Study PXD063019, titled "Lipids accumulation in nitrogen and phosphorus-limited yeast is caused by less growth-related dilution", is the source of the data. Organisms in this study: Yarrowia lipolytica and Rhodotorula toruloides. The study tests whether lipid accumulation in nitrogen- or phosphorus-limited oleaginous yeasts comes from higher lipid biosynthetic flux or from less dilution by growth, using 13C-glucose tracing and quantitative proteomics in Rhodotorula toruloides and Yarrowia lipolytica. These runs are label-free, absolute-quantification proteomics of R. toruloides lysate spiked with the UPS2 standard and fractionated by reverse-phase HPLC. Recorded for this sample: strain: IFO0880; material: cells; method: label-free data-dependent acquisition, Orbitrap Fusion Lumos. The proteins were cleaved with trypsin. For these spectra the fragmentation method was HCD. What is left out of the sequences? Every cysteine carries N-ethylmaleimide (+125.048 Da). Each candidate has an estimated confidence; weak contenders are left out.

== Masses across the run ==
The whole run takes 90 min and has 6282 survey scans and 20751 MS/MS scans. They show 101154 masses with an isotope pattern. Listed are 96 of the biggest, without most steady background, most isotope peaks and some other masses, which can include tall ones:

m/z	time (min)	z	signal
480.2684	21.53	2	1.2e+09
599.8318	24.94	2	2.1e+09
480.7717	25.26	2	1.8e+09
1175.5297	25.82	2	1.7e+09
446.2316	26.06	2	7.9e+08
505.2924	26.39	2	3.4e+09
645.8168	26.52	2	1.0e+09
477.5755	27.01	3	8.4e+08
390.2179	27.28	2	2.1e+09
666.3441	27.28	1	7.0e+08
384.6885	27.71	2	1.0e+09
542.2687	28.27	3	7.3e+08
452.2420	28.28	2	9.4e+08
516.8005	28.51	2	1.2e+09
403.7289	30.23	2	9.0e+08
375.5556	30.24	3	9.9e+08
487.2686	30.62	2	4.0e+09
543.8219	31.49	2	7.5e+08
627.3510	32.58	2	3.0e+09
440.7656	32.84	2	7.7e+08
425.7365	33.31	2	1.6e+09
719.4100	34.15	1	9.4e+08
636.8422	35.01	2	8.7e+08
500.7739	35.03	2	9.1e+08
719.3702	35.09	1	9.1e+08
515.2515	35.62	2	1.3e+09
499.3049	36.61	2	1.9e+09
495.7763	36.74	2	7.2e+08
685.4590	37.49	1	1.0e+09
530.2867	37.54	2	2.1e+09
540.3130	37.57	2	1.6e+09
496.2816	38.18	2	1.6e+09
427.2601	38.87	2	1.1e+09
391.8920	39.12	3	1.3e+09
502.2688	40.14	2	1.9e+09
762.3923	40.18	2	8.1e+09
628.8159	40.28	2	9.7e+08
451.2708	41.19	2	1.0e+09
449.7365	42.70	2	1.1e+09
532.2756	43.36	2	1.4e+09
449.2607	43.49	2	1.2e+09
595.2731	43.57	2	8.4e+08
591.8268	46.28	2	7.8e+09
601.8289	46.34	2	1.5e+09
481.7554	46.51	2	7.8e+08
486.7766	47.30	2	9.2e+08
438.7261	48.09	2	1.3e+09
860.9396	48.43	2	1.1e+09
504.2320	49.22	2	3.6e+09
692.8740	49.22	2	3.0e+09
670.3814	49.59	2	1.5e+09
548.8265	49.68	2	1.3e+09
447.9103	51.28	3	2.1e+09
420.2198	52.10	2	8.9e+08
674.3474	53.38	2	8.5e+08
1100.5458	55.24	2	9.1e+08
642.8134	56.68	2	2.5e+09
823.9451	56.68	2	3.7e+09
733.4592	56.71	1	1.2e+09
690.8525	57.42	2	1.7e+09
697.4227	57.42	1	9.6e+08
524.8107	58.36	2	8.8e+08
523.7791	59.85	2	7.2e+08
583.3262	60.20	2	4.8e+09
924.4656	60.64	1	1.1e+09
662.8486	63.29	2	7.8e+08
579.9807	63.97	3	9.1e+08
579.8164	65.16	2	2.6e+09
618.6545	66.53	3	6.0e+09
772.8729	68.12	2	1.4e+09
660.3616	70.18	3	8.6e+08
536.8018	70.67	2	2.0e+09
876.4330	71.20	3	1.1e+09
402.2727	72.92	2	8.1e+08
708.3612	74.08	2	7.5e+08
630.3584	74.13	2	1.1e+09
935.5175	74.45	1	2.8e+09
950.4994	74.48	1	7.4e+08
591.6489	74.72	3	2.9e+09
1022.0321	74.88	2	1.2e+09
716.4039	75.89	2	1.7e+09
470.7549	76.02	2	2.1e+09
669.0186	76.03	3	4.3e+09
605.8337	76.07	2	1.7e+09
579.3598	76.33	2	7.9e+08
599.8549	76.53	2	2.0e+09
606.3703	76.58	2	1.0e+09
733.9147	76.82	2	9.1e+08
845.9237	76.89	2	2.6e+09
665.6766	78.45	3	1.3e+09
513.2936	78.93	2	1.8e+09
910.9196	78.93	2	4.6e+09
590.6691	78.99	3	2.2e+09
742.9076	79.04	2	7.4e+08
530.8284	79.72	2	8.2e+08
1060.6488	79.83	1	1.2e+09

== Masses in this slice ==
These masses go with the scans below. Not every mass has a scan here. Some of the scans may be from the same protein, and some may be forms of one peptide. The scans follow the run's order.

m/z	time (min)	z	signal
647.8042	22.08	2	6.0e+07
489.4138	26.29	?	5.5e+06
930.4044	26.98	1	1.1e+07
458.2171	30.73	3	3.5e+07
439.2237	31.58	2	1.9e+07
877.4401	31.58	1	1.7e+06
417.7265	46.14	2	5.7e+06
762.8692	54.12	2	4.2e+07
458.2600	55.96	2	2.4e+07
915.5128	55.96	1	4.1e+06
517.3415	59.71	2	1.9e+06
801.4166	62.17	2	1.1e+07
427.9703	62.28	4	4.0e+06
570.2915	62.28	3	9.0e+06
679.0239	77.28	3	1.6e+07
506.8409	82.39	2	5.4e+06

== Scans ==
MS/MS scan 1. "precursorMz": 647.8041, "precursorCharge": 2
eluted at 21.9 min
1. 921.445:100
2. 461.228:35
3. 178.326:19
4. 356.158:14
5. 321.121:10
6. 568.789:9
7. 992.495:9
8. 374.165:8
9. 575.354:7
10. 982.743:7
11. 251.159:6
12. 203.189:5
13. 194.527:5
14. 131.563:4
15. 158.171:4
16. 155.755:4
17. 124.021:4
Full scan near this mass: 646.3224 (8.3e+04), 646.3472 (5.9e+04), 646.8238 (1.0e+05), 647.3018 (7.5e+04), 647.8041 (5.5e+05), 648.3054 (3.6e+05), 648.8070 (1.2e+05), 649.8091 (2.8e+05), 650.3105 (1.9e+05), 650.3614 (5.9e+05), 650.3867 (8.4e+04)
Ions assigned:
* 921.445 = y9+
* 461.228 = y9++
* 992.495 = y10+ +A
* 374.165 = b5+
* 356.158 = b5-H2O+
Match: GGTSAPGSGYSTPR
Estimated confidence: 60%
Next best: another sequence or form [40%]
Source protein: Mechanosensitive ion channel protein (FGENESH: predicted gene_3.62, A0A0K3CB35), if the peptide is right

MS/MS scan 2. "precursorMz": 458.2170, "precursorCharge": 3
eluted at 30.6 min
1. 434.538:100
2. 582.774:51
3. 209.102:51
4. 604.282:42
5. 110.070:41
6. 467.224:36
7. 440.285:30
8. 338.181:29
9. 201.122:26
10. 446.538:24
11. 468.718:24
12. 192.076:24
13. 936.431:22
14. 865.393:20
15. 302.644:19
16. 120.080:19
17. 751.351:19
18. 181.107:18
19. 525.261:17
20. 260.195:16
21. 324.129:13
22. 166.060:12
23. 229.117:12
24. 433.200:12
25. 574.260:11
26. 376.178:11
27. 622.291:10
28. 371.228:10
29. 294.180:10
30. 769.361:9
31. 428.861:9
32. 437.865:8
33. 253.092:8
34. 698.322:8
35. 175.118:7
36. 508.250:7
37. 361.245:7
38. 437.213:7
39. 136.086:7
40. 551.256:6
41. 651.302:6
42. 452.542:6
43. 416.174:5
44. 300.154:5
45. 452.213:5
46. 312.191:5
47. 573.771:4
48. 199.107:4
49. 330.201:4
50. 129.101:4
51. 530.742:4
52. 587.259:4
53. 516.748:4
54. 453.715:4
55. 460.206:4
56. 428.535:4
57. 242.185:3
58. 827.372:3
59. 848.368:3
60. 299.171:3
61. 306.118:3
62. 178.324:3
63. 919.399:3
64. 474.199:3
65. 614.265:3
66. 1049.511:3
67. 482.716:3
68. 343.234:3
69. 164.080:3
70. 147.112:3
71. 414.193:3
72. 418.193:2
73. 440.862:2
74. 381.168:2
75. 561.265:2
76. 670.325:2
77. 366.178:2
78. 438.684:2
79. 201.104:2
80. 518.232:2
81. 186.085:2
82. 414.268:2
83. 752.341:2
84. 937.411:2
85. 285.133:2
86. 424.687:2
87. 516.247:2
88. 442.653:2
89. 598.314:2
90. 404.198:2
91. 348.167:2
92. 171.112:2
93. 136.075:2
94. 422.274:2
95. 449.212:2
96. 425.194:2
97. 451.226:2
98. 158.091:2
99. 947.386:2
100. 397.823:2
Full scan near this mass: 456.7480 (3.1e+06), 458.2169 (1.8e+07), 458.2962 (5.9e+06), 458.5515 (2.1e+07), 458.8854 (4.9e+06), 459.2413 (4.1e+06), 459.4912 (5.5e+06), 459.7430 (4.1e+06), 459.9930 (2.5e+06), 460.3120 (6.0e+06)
Ions assigned:
* 175.118 = y1+ +R
* 338.181 = y2+ +Y
* 467.224 = y3+ +E
* 604.282 = y4+ +H
* 302.644 = y4++
* 751.351 = y5+ +F
* 376.178 = y5++
* 865.393 = y6+ +N
* 433.200 = y6++
* 936.431 = y7+ +A
* 468.718 = y7++
* 1049.511 = y8+ +L
* 525.261 = y8++
* 582.774 = y9++ +D
* 651.302 = y10++ +H
* 434.538 = y10+++
* 209.102 = b2+ +AH
* 324.129 = b3+ +D
* 437.213 = b4+ +L
* 508.250 = b5+ +A
* 622.291 = b6+ +N
* 769.361 = b7+ +F
* 453.715 = b8++ +H
* 518.232 = b9++ +E
* 158.091 = y1-NH3+
* 449.212 = y3-H2O+
* 587.259 = y4-NH3+
* 848.368 = y6-NH3+
* 424.687 = y6-NH3++
* 919.399 = y7-NH3+
* 460.206 = y7-NH3++
* 516.748 = y8-NH3++
* 573.771 = y9-H2O++
* 574.260 = y9-NH3++
* 306.118 = b3-H2O+
* 752.341 = b7-NH3+
* 181.107 = a2+
* 452.213 = precursor-H2O+++
* 452.542 = precursor-NH3+++
* 186.085 = internal-AN
* 201.122 = internal-DL-CO
* 229.117 = internal-DL
* 253.092 = internal-HD
* 285.133 = internal-FH
* 299.171 = internal-LAN
* 300.154 = internal-DLA
* 366.178 = internal-HDL
* 110.070 = immonium H
* 120.080 = immonium F
* 136.075 = immonium Y
Match: AHDLANFHEYR
Estimated confidence: 99%
Source protein: BY PROTMAP: gi|472584053|gb|EMS21669.1| histidine acid phosphatase [Rhodosporidium toruloides NP11] gi|647400304|emb|CDR45659.1| RHTO0S11e03070g1_1 [Rhodosporidium toruloides] (FGENESH: predicted gene_3.111, A0A0K3C7X7)

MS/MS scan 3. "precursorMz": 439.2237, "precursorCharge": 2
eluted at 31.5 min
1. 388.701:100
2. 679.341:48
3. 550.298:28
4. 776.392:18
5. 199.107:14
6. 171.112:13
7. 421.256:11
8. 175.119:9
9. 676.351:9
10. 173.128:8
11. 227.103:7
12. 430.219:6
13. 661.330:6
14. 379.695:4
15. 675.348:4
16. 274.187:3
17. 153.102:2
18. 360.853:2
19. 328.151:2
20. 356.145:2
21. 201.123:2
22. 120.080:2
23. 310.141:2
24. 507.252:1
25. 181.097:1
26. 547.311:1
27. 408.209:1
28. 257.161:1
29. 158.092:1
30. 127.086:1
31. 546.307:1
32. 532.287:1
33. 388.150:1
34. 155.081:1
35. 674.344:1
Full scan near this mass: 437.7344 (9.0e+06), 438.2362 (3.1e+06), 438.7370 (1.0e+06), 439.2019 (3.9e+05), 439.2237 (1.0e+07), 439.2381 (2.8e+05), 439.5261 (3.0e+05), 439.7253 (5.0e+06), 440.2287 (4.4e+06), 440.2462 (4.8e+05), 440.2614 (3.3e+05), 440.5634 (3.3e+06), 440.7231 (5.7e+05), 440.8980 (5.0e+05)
Ions assigned:
* 175.119 = y1+ +R
* 274.187 = y2+ +V
* 421.256 = y3+ +F
* 550.298 = y4+ +E
* 679.341 = y5+ +E
* 776.392 = y6+ +P
* 388.701 = y6++
* 199.107 = b2+ +TP
* 328.151 = b3+ +E
* 158.092 = y1-NH3+
* 257.161 = y2-NH3+
* 532.287 = y4-H2O+
* 661.330 = y5-H2O+
* 379.695 = y6-H2O++
* 181.097 = b2-H2O+
* 310.141 = b3-H2O+
* 171.112 = a2+
* 430.219 = precursor-H2O++
* 227.103 = internal-PE
* 356.145 = internal-PEE
* 120.080 = immonium F
Match: TPEEFVR
Estimated confidence: 99%
Source protein: Arginine biosynthesis bifunctional protein ArgJ, mitochondrial (FGENESH: predicted gene_8.449, A0A0K3CIE7)

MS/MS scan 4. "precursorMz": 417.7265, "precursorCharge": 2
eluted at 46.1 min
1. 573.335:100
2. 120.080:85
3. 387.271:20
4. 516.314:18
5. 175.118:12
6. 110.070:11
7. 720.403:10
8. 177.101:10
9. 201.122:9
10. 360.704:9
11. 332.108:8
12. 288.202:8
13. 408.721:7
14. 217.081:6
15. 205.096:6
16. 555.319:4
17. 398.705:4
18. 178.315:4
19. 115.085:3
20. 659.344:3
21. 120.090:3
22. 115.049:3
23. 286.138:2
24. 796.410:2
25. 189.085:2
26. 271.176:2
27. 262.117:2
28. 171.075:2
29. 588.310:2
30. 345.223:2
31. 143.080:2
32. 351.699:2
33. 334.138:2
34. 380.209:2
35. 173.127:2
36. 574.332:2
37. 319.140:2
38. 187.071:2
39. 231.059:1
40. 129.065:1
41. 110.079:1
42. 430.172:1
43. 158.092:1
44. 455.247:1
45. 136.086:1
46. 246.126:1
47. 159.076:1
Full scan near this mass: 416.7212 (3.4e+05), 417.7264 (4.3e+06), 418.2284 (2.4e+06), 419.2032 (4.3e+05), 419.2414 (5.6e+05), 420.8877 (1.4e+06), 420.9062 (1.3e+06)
Ions assigned:
* 175.118 = y1+ +R
* 288.202 = y2+ +L
* 387.271 = y3+ +V
* 516.314 = y4+ +E
* 573.335 = y5+ +G
* 720.403 = y6+ +F
* 360.704 = y6++
* 115.049 = b2+ +GG
* 262.117 = b3+ +F
* 319.140 = b4+ +G
* 158.092 = y1-NH3+
* 271.176 = y2-NH3+
* 555.319 = y5-H2O+
* 351.699 = y6-H2O++
* 380.209 = y7-H2O++
* 430.172 = b5-H2O+
* 408.721 = precursor-H2O++
* 159.076 = internal-GE-CO
* 177.101 = internal-GF-CO
* 187.071 = internal-GE
* 205.096 = internal-GF
* 286.138 = internal-GEV
* 334.138 = internal-FGE
* 120.080 = immonium F
Match: GGFGEVLR
Estimated confidence: 99%
Source protein: Glutamyl-tRNA(Gln) amidotransferase subunit B, mitochondrial (AAT19DRAFT_11436, A0A2S9ZWT4)

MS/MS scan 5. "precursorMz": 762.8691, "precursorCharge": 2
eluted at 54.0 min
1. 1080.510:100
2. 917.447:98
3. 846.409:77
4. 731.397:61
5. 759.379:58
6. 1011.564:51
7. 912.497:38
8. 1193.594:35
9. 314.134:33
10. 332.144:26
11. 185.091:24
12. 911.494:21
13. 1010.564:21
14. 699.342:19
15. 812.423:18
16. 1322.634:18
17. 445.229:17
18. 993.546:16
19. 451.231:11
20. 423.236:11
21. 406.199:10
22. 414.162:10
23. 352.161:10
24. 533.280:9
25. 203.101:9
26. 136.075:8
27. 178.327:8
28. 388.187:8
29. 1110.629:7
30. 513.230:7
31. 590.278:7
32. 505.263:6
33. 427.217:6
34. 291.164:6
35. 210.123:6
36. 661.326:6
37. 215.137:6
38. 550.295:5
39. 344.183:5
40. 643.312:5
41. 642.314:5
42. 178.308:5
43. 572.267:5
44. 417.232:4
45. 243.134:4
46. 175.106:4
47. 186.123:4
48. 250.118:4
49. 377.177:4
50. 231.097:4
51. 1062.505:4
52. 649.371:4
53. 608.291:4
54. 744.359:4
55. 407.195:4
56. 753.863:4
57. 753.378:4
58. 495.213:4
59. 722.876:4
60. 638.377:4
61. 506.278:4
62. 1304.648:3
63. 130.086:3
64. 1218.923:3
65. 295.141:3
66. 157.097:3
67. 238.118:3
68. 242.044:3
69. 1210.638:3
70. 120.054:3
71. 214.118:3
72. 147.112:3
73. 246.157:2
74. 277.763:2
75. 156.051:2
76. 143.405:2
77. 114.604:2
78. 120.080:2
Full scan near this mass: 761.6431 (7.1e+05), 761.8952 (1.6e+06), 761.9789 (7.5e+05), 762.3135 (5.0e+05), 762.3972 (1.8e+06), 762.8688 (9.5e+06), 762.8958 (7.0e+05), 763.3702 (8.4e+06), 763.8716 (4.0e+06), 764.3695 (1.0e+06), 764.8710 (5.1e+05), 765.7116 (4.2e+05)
Ions assigned:
* 246.157 = y2+ +AR
* 533.280 = y4+ +WT
* 759.379 = y6+ +PE
* 846.409 = y7+ +S
* 917.447 = y8+ +A
* 1080.510 = y9+ +Y
* 1193.594 = y10+ +L
* 1322.634 = y11+ +E
* 203.101 = b2+ +TT
* 332.144 = b3+ +E
* 445.229 = b4+ +L
* 608.291 = b5+ +Y
* 1062.505 = y9-H2O+
* 185.091 = b2-H2O+
* 314.134 = b3-H2O+
* 427.217 = b4-H2O+
* 590.278 = b5-H2O+
* 175.106 = a2+
* 417.232 = a4+
* 753.863 = precursor-H2O++
* 215.137 = internal-EL-CO
* 231.097 = internal-TE
* 243.134 = internal-EL
* 344.183 = internal-TEL
* 388.187 = internal-ELY-H2O
* 406.199 = internal-ELY
* 136.075 = immonium Y
Match: TTELYASPEWTAR
Estimated confidence: 99%
Source protein: BY PROTMAP: gi|472584053|gb|EMS21669.1| histidine acid phosphatase [Rhodosporidium toruloides NP11] gi|647400304|emb|CDR45659.1| RHTO0S11e03070g1_1 [Rhodosporidium toruloides] (FGENESH: predicted gene_3.111, A0A0K3C7X7)

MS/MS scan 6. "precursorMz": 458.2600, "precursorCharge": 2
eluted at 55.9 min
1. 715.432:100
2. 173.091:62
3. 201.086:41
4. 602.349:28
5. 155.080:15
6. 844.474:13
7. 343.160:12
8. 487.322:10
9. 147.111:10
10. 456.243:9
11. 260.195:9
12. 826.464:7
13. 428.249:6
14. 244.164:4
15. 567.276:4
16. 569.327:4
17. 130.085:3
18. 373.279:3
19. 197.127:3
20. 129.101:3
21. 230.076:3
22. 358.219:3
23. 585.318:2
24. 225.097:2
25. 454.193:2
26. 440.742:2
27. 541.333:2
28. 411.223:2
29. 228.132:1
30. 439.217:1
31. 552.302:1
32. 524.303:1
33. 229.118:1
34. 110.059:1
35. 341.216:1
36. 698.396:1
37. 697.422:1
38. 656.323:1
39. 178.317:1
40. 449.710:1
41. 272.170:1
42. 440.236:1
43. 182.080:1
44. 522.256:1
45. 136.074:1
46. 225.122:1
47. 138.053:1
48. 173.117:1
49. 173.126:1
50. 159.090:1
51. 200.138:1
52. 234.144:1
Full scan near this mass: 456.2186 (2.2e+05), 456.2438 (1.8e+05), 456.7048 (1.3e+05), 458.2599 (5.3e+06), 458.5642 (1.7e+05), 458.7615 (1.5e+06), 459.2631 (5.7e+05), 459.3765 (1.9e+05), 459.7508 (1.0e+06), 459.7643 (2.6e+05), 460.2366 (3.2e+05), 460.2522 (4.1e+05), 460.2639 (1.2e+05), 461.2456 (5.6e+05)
Ions assigned:
* 147.111 = y1+ +K
* 260.195 = y2+ +L
* 373.279 = y3+ +L
* 487.322 = y4+ +N
* 244.164 = y4++
* 602.349 = y5+ +D
* 715.432 = y6+ +L
* 358.219 = y6++
* 844.474 = y7+ +E
* 201.086 = b2+ +AE
* 656.323 = b6+
* 129.101 = y1-H2O+
* 130.085 = y1-NH3+
* 585.318 = y5-NH3+
* 697.422 = y6-H2O+
* 826.464 = y7-H2O+
* 173.091 = a2+
* 200.138 = internal-NL-CO
* 228.132 = internal-NL
* 229.118 = internal-LD
* 230.076 = internal-DN
* 341.216 = internal-NLL
* 343.160 = internal-LDN
* 456.243 = internal-LDNL
Match: AELDNLLK
Estimated confidence: 99%
Source protein: ATP-dependent RNA helicase (FGENESH: predicted gene_7.208, A0A0K3CH85)

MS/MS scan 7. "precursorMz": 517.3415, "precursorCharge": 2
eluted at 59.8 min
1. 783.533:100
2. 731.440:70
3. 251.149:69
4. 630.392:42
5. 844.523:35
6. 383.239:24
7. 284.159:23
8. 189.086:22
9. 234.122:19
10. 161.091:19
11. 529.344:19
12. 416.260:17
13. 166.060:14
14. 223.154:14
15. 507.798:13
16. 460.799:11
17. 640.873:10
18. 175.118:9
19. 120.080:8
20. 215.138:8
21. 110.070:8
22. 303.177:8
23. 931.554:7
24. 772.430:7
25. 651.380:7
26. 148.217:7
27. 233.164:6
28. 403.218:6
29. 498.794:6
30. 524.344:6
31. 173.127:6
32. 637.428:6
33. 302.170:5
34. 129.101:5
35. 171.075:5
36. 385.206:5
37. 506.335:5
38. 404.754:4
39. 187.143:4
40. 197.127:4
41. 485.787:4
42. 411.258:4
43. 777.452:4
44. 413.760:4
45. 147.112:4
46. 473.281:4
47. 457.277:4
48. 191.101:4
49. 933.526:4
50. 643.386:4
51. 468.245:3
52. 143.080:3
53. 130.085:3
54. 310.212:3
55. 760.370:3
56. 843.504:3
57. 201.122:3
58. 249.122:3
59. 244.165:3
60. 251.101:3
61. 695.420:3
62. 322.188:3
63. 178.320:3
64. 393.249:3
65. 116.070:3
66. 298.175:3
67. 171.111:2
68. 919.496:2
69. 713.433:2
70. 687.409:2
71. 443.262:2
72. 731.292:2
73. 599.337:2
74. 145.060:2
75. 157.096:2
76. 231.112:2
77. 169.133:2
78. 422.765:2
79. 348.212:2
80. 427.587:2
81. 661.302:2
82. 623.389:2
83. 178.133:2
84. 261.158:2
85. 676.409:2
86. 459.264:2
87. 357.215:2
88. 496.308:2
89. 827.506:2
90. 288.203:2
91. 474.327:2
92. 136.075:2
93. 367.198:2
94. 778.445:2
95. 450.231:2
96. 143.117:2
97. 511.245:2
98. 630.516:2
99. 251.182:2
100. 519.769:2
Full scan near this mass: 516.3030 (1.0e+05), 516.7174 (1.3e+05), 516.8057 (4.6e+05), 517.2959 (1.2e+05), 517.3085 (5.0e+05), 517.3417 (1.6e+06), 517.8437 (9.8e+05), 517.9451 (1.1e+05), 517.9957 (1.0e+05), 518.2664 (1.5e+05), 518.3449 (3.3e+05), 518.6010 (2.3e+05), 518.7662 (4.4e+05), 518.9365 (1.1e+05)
Ions assigned:
* 147.112 = y1+ +K
* 474.327 = y4+ +TLL
* 783.533 = y7+ +PVL
* 460.799 = y8++ +H
* 251.149 = b2+ +LH
* 129.101 = y1-H2O+
* 130.085 = y1-NH3+
* 643.386 = b6-H2O+
* 223.154 = a2+
* 310.212 = internal-PVL
* 411.258 = internal-PVLT
* 524.344 = internal-PVLTL
* 637.428 = internal-PVLTLL
* 110.070 = immonium H
Match: LHPVLTLLK
Estimated confidence: 25%
Next best: another sequence or form [75%]
Source protein: ATP-dependent RNA helicase (FGENESH: predicted gene_7.208, A0A0K3CH85), if the peptide is right

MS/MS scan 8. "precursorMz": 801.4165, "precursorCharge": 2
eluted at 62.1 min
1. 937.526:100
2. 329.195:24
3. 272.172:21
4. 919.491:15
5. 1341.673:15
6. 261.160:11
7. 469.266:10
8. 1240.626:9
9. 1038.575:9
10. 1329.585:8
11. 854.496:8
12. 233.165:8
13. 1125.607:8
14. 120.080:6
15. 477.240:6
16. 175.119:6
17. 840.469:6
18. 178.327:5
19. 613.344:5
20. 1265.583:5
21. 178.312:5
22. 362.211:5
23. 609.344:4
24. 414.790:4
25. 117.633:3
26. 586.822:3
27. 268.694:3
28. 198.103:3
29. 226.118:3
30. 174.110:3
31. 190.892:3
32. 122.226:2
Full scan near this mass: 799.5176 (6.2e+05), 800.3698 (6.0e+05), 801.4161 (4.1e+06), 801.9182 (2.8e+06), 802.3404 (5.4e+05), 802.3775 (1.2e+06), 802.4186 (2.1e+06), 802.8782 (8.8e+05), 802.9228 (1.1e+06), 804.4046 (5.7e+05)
Ions assigned:
* 175.119 = y1+ +R
* 329.195 = y3+ +PG
* 613.344 = y6+ +GNI
* 840.469 = y9+ +GGL
* 937.526 = y10+ +P
* 469.266 = y10++
* 1038.575 = y11+ +T
* 1125.607 = y12+ +S
* 1240.626 = y13+ +D
* 1341.673 = y14+ +T
* 261.160 = b2+ +LF
* 362.211 = b3+ +T
* 477.240 = b4+ +D
* 233.165 = a2+
* 120.080 = immonium F
Match: LFTDSTPGGLGNIPGR
Estimated confidence: 99%
Source protein: BY PROTMAP: gi|472584053|gb|EMS21669.1| histidine acid phosphatase [Rhodosporidium toruloides NP11] gi|647400304|emb|CDR45659.1| RHTO0S11e03070g1_1 [Rhodosporidium toruloides] (FGENESH: predicted gene_3.111, A0A0K3C7X7)

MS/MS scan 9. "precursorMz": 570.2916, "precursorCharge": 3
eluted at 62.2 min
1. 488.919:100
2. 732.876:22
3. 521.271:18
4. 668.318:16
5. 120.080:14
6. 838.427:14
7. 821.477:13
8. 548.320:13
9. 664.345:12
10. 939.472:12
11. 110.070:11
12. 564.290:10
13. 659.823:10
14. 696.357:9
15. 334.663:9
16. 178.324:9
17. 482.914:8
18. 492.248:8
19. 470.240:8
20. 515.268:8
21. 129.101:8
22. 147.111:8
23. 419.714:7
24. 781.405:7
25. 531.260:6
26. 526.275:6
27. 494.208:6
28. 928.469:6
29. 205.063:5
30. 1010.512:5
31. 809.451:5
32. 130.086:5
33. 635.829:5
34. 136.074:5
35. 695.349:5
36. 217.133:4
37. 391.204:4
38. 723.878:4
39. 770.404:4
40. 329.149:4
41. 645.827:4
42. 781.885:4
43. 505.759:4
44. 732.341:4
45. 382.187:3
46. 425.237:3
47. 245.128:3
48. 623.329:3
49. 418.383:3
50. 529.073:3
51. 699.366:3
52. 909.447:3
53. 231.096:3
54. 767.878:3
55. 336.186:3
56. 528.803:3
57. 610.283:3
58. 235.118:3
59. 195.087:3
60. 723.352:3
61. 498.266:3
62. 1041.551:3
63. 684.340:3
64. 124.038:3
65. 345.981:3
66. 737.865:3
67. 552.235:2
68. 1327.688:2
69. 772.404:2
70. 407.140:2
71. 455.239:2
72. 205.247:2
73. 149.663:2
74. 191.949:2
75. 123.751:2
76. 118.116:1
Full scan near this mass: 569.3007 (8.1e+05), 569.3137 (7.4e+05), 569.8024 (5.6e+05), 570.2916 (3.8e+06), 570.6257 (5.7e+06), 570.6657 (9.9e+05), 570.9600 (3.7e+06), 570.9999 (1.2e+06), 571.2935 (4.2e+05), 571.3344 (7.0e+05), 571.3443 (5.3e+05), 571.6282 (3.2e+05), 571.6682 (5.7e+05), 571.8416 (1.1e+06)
Ions assigned:
* 147.111 = y1+ +K
* 531.260 = y4+ +CGV
* 668.318 = y5+ +H
* 334.663 = y5++
* 781.405 = y6+ +L
* 391.204 = y6++
* 838.427 = y7+ +G
* 419.714 = y7++
* 939.472 = y8+ +T
* 470.240 = y8++
* 1010.512 = y9+ +A
* 505.759 = y9++
* 635.829 = y11++ +FL
* 1327.688 = y12+ +G
* 664.345 = y12++
* 732.876 = y13++ +H
* 488.919 = y13+++
* 521.271 = y14+++ +P
* 245.128 = b2+ +FP
* 382.187 = b3+ +H
* 699.366 = b6+ +GFL
* 770.404 = b7+ +A
* 928.469 = b9+ +TG
* 1041.551 = b10+ +L
* 732.341 = b13++ +HCG
* 781.885 = b14++ +V
* 129.101 = y1-H2O+
* 130.086 = y1-NH3+
* 723.878 = y13-H2O++
* 772.404 = y14-H2O++
* 723.352 = b13-H2O++
* 217.133 = a2+
* 564.290 = precursor-H2O+++
* 195.087 = internal-HG
* 235.118 = internal-PH
* 455.239 = internal-HGFL
* 623.329 = internal-PHGFLA
* 110.070 = immonium H
* 120.080 = immonium F
Match: FPHGFLATGLHCGVK
Estimated confidence: 99%
Source protein: Arginine biosynthesis bifunctional protein ArgJ, mitochondrial (FGENESH: predicted gene_8.449, A0A0K3CIE7)

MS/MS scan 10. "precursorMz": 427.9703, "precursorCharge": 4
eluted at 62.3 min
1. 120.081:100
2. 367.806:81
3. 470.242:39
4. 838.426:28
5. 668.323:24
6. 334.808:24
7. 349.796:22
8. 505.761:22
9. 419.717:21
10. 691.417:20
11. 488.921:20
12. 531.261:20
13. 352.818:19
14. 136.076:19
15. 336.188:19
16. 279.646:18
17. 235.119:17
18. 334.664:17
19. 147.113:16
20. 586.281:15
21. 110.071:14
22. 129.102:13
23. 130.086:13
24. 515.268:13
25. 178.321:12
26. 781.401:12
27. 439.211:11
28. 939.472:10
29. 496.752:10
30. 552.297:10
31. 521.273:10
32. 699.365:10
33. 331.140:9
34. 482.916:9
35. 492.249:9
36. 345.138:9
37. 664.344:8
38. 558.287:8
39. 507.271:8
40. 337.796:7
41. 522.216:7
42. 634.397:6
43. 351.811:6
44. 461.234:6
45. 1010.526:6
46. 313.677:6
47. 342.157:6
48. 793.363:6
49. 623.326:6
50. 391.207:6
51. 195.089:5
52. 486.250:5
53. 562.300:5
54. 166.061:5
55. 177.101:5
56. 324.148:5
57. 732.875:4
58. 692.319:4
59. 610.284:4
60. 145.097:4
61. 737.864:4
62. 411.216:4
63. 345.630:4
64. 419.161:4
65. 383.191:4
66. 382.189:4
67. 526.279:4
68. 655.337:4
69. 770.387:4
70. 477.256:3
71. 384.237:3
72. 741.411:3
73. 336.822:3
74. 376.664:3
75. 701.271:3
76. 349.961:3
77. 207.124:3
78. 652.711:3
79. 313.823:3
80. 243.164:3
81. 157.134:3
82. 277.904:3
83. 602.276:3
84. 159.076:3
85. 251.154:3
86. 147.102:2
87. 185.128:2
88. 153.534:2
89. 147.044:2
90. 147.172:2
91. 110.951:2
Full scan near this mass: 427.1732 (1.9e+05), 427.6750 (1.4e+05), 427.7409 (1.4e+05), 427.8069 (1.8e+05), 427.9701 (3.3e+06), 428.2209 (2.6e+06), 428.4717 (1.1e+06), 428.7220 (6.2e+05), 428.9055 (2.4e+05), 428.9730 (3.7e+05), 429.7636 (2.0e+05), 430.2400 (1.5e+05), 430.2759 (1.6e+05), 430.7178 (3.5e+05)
The same neutral mass as scan 9, in a different charge state and at about the same time. Recurring here: scan 9's y7++, y8+, y8++, y9+, y9++, y12++, y13++ and y13+++.
Ions assigned:
* 147.113 = y1+ +K
* 531.261 = y4+ +CGV
* 668.323 = y5+ +H
* 334.664 = y5++
* 781.401 = y6+ +L
* 391.207 = y6++
* 838.426 = y7+ +G
* 419.717 = y7++
* 939.472 = y8+ +T
* 470.242 = y8++
* 313.823 = y8+++
* 1010.526 = y9+ +A
* 505.761 = y9++
* 562.300 = y10++ +L
* 664.344 = y12++ +GF
* 732.875 = y13++ +H
* 488.921 = y13+++
* 382.189 = b3+ +FPH
* 439.211 = b4+ +G
* 586.281 = b5+ +F
* 699.365 = b6+ +L
* 770.387 = b7+ +A
* 521.273 = b10++ +TGL
* 129.102 = y1-H2O+
* 130.086 = y1-NH3+
* 461.234 = y8-H2O++
* 496.752 = y9-H2O++
* 655.337 = y12-H2O++
* 411.216 = a4+
* 558.287 = a5+
* 157.134 = internal-LA-CO
* 159.076 = internal-TG
* 185.128 = internal-LA
* 195.089 = internal-HG
* 207.124 = internal-PH-CO
* 235.119 = internal-PH
* 342.157 = internal-HGF
* 522.216 = internal-HCGV
* 552.297 = internal-PHGFL
* 110.071 = immonium H
* 120.081 = immonium F
Match: FPHGFLATGLHCGVK
Estimated confidence: 99%
Source protein: Arginine biosynthesis bifunctional protein ArgJ, mitochondrial (FGENESH: predicted gene_8.449, A0A0K3CIE7)

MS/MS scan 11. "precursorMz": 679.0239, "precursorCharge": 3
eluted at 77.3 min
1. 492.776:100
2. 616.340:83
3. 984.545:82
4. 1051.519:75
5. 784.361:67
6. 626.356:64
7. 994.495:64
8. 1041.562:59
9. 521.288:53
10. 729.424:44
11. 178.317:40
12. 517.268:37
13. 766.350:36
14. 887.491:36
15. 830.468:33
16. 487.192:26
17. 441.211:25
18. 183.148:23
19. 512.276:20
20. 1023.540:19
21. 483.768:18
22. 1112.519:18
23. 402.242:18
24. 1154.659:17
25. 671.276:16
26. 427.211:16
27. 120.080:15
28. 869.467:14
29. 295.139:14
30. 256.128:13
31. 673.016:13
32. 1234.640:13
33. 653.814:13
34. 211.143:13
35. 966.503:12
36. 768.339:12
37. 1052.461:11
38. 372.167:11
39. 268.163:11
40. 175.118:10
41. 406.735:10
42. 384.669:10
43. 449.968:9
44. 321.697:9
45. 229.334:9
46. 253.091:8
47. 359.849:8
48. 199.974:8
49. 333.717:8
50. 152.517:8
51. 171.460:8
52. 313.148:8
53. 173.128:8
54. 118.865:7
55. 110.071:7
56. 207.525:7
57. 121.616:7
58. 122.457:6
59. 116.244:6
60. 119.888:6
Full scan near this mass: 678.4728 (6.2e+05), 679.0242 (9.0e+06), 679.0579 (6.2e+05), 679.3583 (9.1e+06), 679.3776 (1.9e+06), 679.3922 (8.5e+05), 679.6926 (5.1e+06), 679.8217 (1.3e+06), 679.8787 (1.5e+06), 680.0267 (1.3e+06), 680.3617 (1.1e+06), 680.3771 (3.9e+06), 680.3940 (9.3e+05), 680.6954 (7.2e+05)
Ions assigned:
* 175.118 = y1+ +R
* 402.242 = y3+ +LN
* 517.268 = y4+ +D
* 616.340 = y5+ +V
* 729.424 = y6+ +L
* 830.468 = y7+ +T
* 887.491 = y8+ +G
* 984.545 = y9+ +P
* 492.776 = y9++
* 1041.562 = y10+ +G
* 521.288 = y10++
* 1154.659 = y11+ +L
* 626.356 = y12++ +P
* 372.167 = b3+ +SFH
* 487.192 = b4+ +D
* 671.276 = b6+ +PS
* 784.361 = b7+ +L
* 441.211 = b8++ +P
* 994.495 = b9+ +L
* 1051.519 = b10+ +G
* 406.735 = y7-H2O++
* 483.768 = y9-H2O++
* 512.276 = y10-H2O++
* 766.350 = b7-H2O+
* 966.503 = a9+
* 673.016 = precursor-H2O+++
* 183.148 = internal-LP-CO
* 211.143 = internal-LP
* 253.091 = internal-HD
* 256.128 = internal-PGT
* 268.163 = internal-PLG
* 313.148 = internal-GPGT
* 110.071 = immonium H
* 120.080 = immonium F
Match: SFHDPSLPLGPGTLVDLNR
Estimated confidence: 99%
Source protein: Glutamyl-tRNA(Gln) amidotransferase subunit B, mitochondrial (AAT19DRAFT_11436, A0A2S9ZWT4)

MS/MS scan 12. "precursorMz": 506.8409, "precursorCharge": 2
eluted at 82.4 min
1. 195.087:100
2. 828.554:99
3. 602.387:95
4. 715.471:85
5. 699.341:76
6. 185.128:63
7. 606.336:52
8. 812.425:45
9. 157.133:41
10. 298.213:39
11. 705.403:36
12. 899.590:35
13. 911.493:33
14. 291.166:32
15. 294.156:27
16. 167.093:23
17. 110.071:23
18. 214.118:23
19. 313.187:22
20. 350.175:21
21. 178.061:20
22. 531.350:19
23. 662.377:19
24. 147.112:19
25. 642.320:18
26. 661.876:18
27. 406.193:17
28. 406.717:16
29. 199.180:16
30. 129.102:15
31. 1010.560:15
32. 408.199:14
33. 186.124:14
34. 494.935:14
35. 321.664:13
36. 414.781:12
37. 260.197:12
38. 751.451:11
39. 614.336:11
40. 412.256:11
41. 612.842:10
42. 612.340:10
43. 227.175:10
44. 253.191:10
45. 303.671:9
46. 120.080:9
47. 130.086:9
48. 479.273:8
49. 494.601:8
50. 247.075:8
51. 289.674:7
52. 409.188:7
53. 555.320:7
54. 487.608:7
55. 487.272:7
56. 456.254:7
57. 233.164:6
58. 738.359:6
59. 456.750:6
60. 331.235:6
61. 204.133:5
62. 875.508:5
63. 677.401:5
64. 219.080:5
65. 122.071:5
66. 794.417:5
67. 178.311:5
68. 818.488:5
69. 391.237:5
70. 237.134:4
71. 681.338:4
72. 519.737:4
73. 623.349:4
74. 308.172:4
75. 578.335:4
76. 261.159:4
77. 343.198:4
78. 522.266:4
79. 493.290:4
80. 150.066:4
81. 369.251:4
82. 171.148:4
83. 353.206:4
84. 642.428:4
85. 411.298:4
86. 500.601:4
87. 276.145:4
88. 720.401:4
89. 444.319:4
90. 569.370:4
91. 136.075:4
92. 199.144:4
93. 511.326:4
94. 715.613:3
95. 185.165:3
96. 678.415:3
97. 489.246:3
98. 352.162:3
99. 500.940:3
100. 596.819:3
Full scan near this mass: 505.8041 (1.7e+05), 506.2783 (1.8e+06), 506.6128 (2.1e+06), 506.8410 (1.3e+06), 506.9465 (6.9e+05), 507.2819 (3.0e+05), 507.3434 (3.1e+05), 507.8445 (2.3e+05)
Ions assigned:
* 147.112 = y1+ +K
* 260.197 = y2+ +L
* 331.235 = y3+ +A
* 444.319 = y4+ +L
* 531.350 = y5+ +S
* 602.387 = y6+ +A
* 715.471 = y7+ +L
* 828.554 = y8+ +L
* 414.781 = y8++
* 899.590 = y9+ +A
* 185.128 = b2+ +LA
* 298.213 = b3+ +L
* 411.298 = b4+ +L
* 569.370 = b6+ +AS
* 129.102 = y1-H2O+
* 130.086 = y1-NH3+
* 157.133 = a2+
* 343.198 = internal-ASLA
* 369.251 = internal-ALLA
Match: LALLASLALK
Estimated confidence: 99%
Source protein: Glutamyl-tRNA(Gln) amidotransferase subunit B, mitochondrial (AAT19DRAFT_11436, A0A2S9ZWT4)
Probable co-eluting peptide: GHVNVVVIGHVDSGK/3 at m/z 506.28, with b2+ 195.087, y2+ 204.133, y3+ 291.166, b3+ 294.156, y4+ 406.193, b4+ 408.199, b6+ 606.336, y6+ 642.320, y7+ 699.341, b7+ 705.403, y8+ 812.425, b8+ 818.488, b9+ 875.508, y9+ 911.493, y10+ 1010.560

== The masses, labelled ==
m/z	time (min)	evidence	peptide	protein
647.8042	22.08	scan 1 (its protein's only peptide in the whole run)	GGTSAPGSGYSTPR (uncertain)	Mechanosensitive ion channel protein (A0A0K3CB35), if the peptide is right (rests on one peptide)
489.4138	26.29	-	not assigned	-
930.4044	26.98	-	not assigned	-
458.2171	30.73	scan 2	AHDLANFHEYR	BY PROTMAP: gi|472584053|gb|EMS21669.1| histidine acid phosphatase [Rhodosporidium toruloides NP11] gi|647400304|emb|CDR45659.1| RHTO0S11e03070g1_1 [Rhodosporidium toruloides] (A0A0K3C7X7)
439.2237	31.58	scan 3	TPEEFVR	Arginine biosynthesis bifunctional protein ArgJ, mitochondrial (A0A0K3CIE7)
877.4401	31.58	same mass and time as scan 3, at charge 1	TPEEFVR	Arginine biosynthesis bifunctional protein ArgJ, mitochondrial (A0A0K3CIE7)
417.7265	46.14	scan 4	GGFGEVLR	Glutamyl-tRNA(Gln) amidotransferase subunit B, mitochondrial (A0A2S9ZWT4)
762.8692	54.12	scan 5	TTELYASPEWTAR	BY PROTMAP: gi|472584053|gb|EMS21669.1| histidine acid phosphatase [Rhodosporidium toruloides NP11] gi|647400304|emb|CDR45659.1| RHTO0S11e03070g1_1 [Rhodosporidium toruloides] (A0A0K3C7X7)
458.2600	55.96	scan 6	AELDNLLK	ATP-dependent RNA helicase (A0A0K3CH85)
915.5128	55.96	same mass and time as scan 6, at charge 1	AELDNLLK	ATP-dependent RNA helicase (A0A0K3CH85)
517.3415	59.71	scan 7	LHPVLTLLK (only a guess)	ATP-dependent RNA helicase (A0A0K3CH85), if the peptide is right
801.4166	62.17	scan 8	LFTDSTPGGLGNIPGR	BY PROTMAP: gi|472584053|gb|EMS21669.1| histidine acid phosphatase [Rhodosporidium toruloides NP11] gi|647400304|emb|CDR45659.1| RHTO0S11e03070g1_1 [Rhodosporidium toruloides] (A0A0K3C7X7)
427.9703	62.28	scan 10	FPHGFLATGLHCGVK	Arginine biosynthesis bifunctional protein ArgJ, mitochondrial (A0A0K3CIE7)
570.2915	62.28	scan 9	FPHGFLATGLHCGVK	Arginine biosynthesis bifunctional protein ArgJ, mitochondrial (A0A0K3CIE7)
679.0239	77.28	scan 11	SFHDPSLPLGPGTLVDLNR	Glutamyl-tRNA(Gln) amidotransferase subunit B, mitochondrial (A0A2S9ZWT4)
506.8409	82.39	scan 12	LALLASLALK	Glutamyl-tRNA(Gln) amidotransferase subunit B, mitochondrial (A0A2S9ZWT4)

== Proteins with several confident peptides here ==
- Scans 2, 5 and 8: 3 peptides of BY PROTMAP: gi|472584053|gb|EMS21669.1| histidine acid phosphatase [Rhodosporidium toruloides NP11] gi|647400304|emb|CDR45659.1| RHTO0S11e03070g1_1 [Rhodosporidium toruloides] (FGENESH: predicted gene_3.111, A0A0K3C7X7). These scans cover residues 155-167 and 226-252 of its 475 residues.
- Scans 3, 9 and 10: 2 peptides of Arginine biosynthesis bifunctional protein ArgJ, mitochondrial (FGENESH: predicted gene_8.449, A0A0K3CIE7). These scans cover residues 82-96 and 336-342 of its 663 residues.
- Scans 4, 11 and 12: 3 peptides of Glutamyl-tRNA(Gln) amidotransferase subunit B, mitochondrial (AAT19DRAFT_11436, A0A2S9ZWT4). These scans cover residues 96-105, 176-194 and 476-483 of its 568 residues.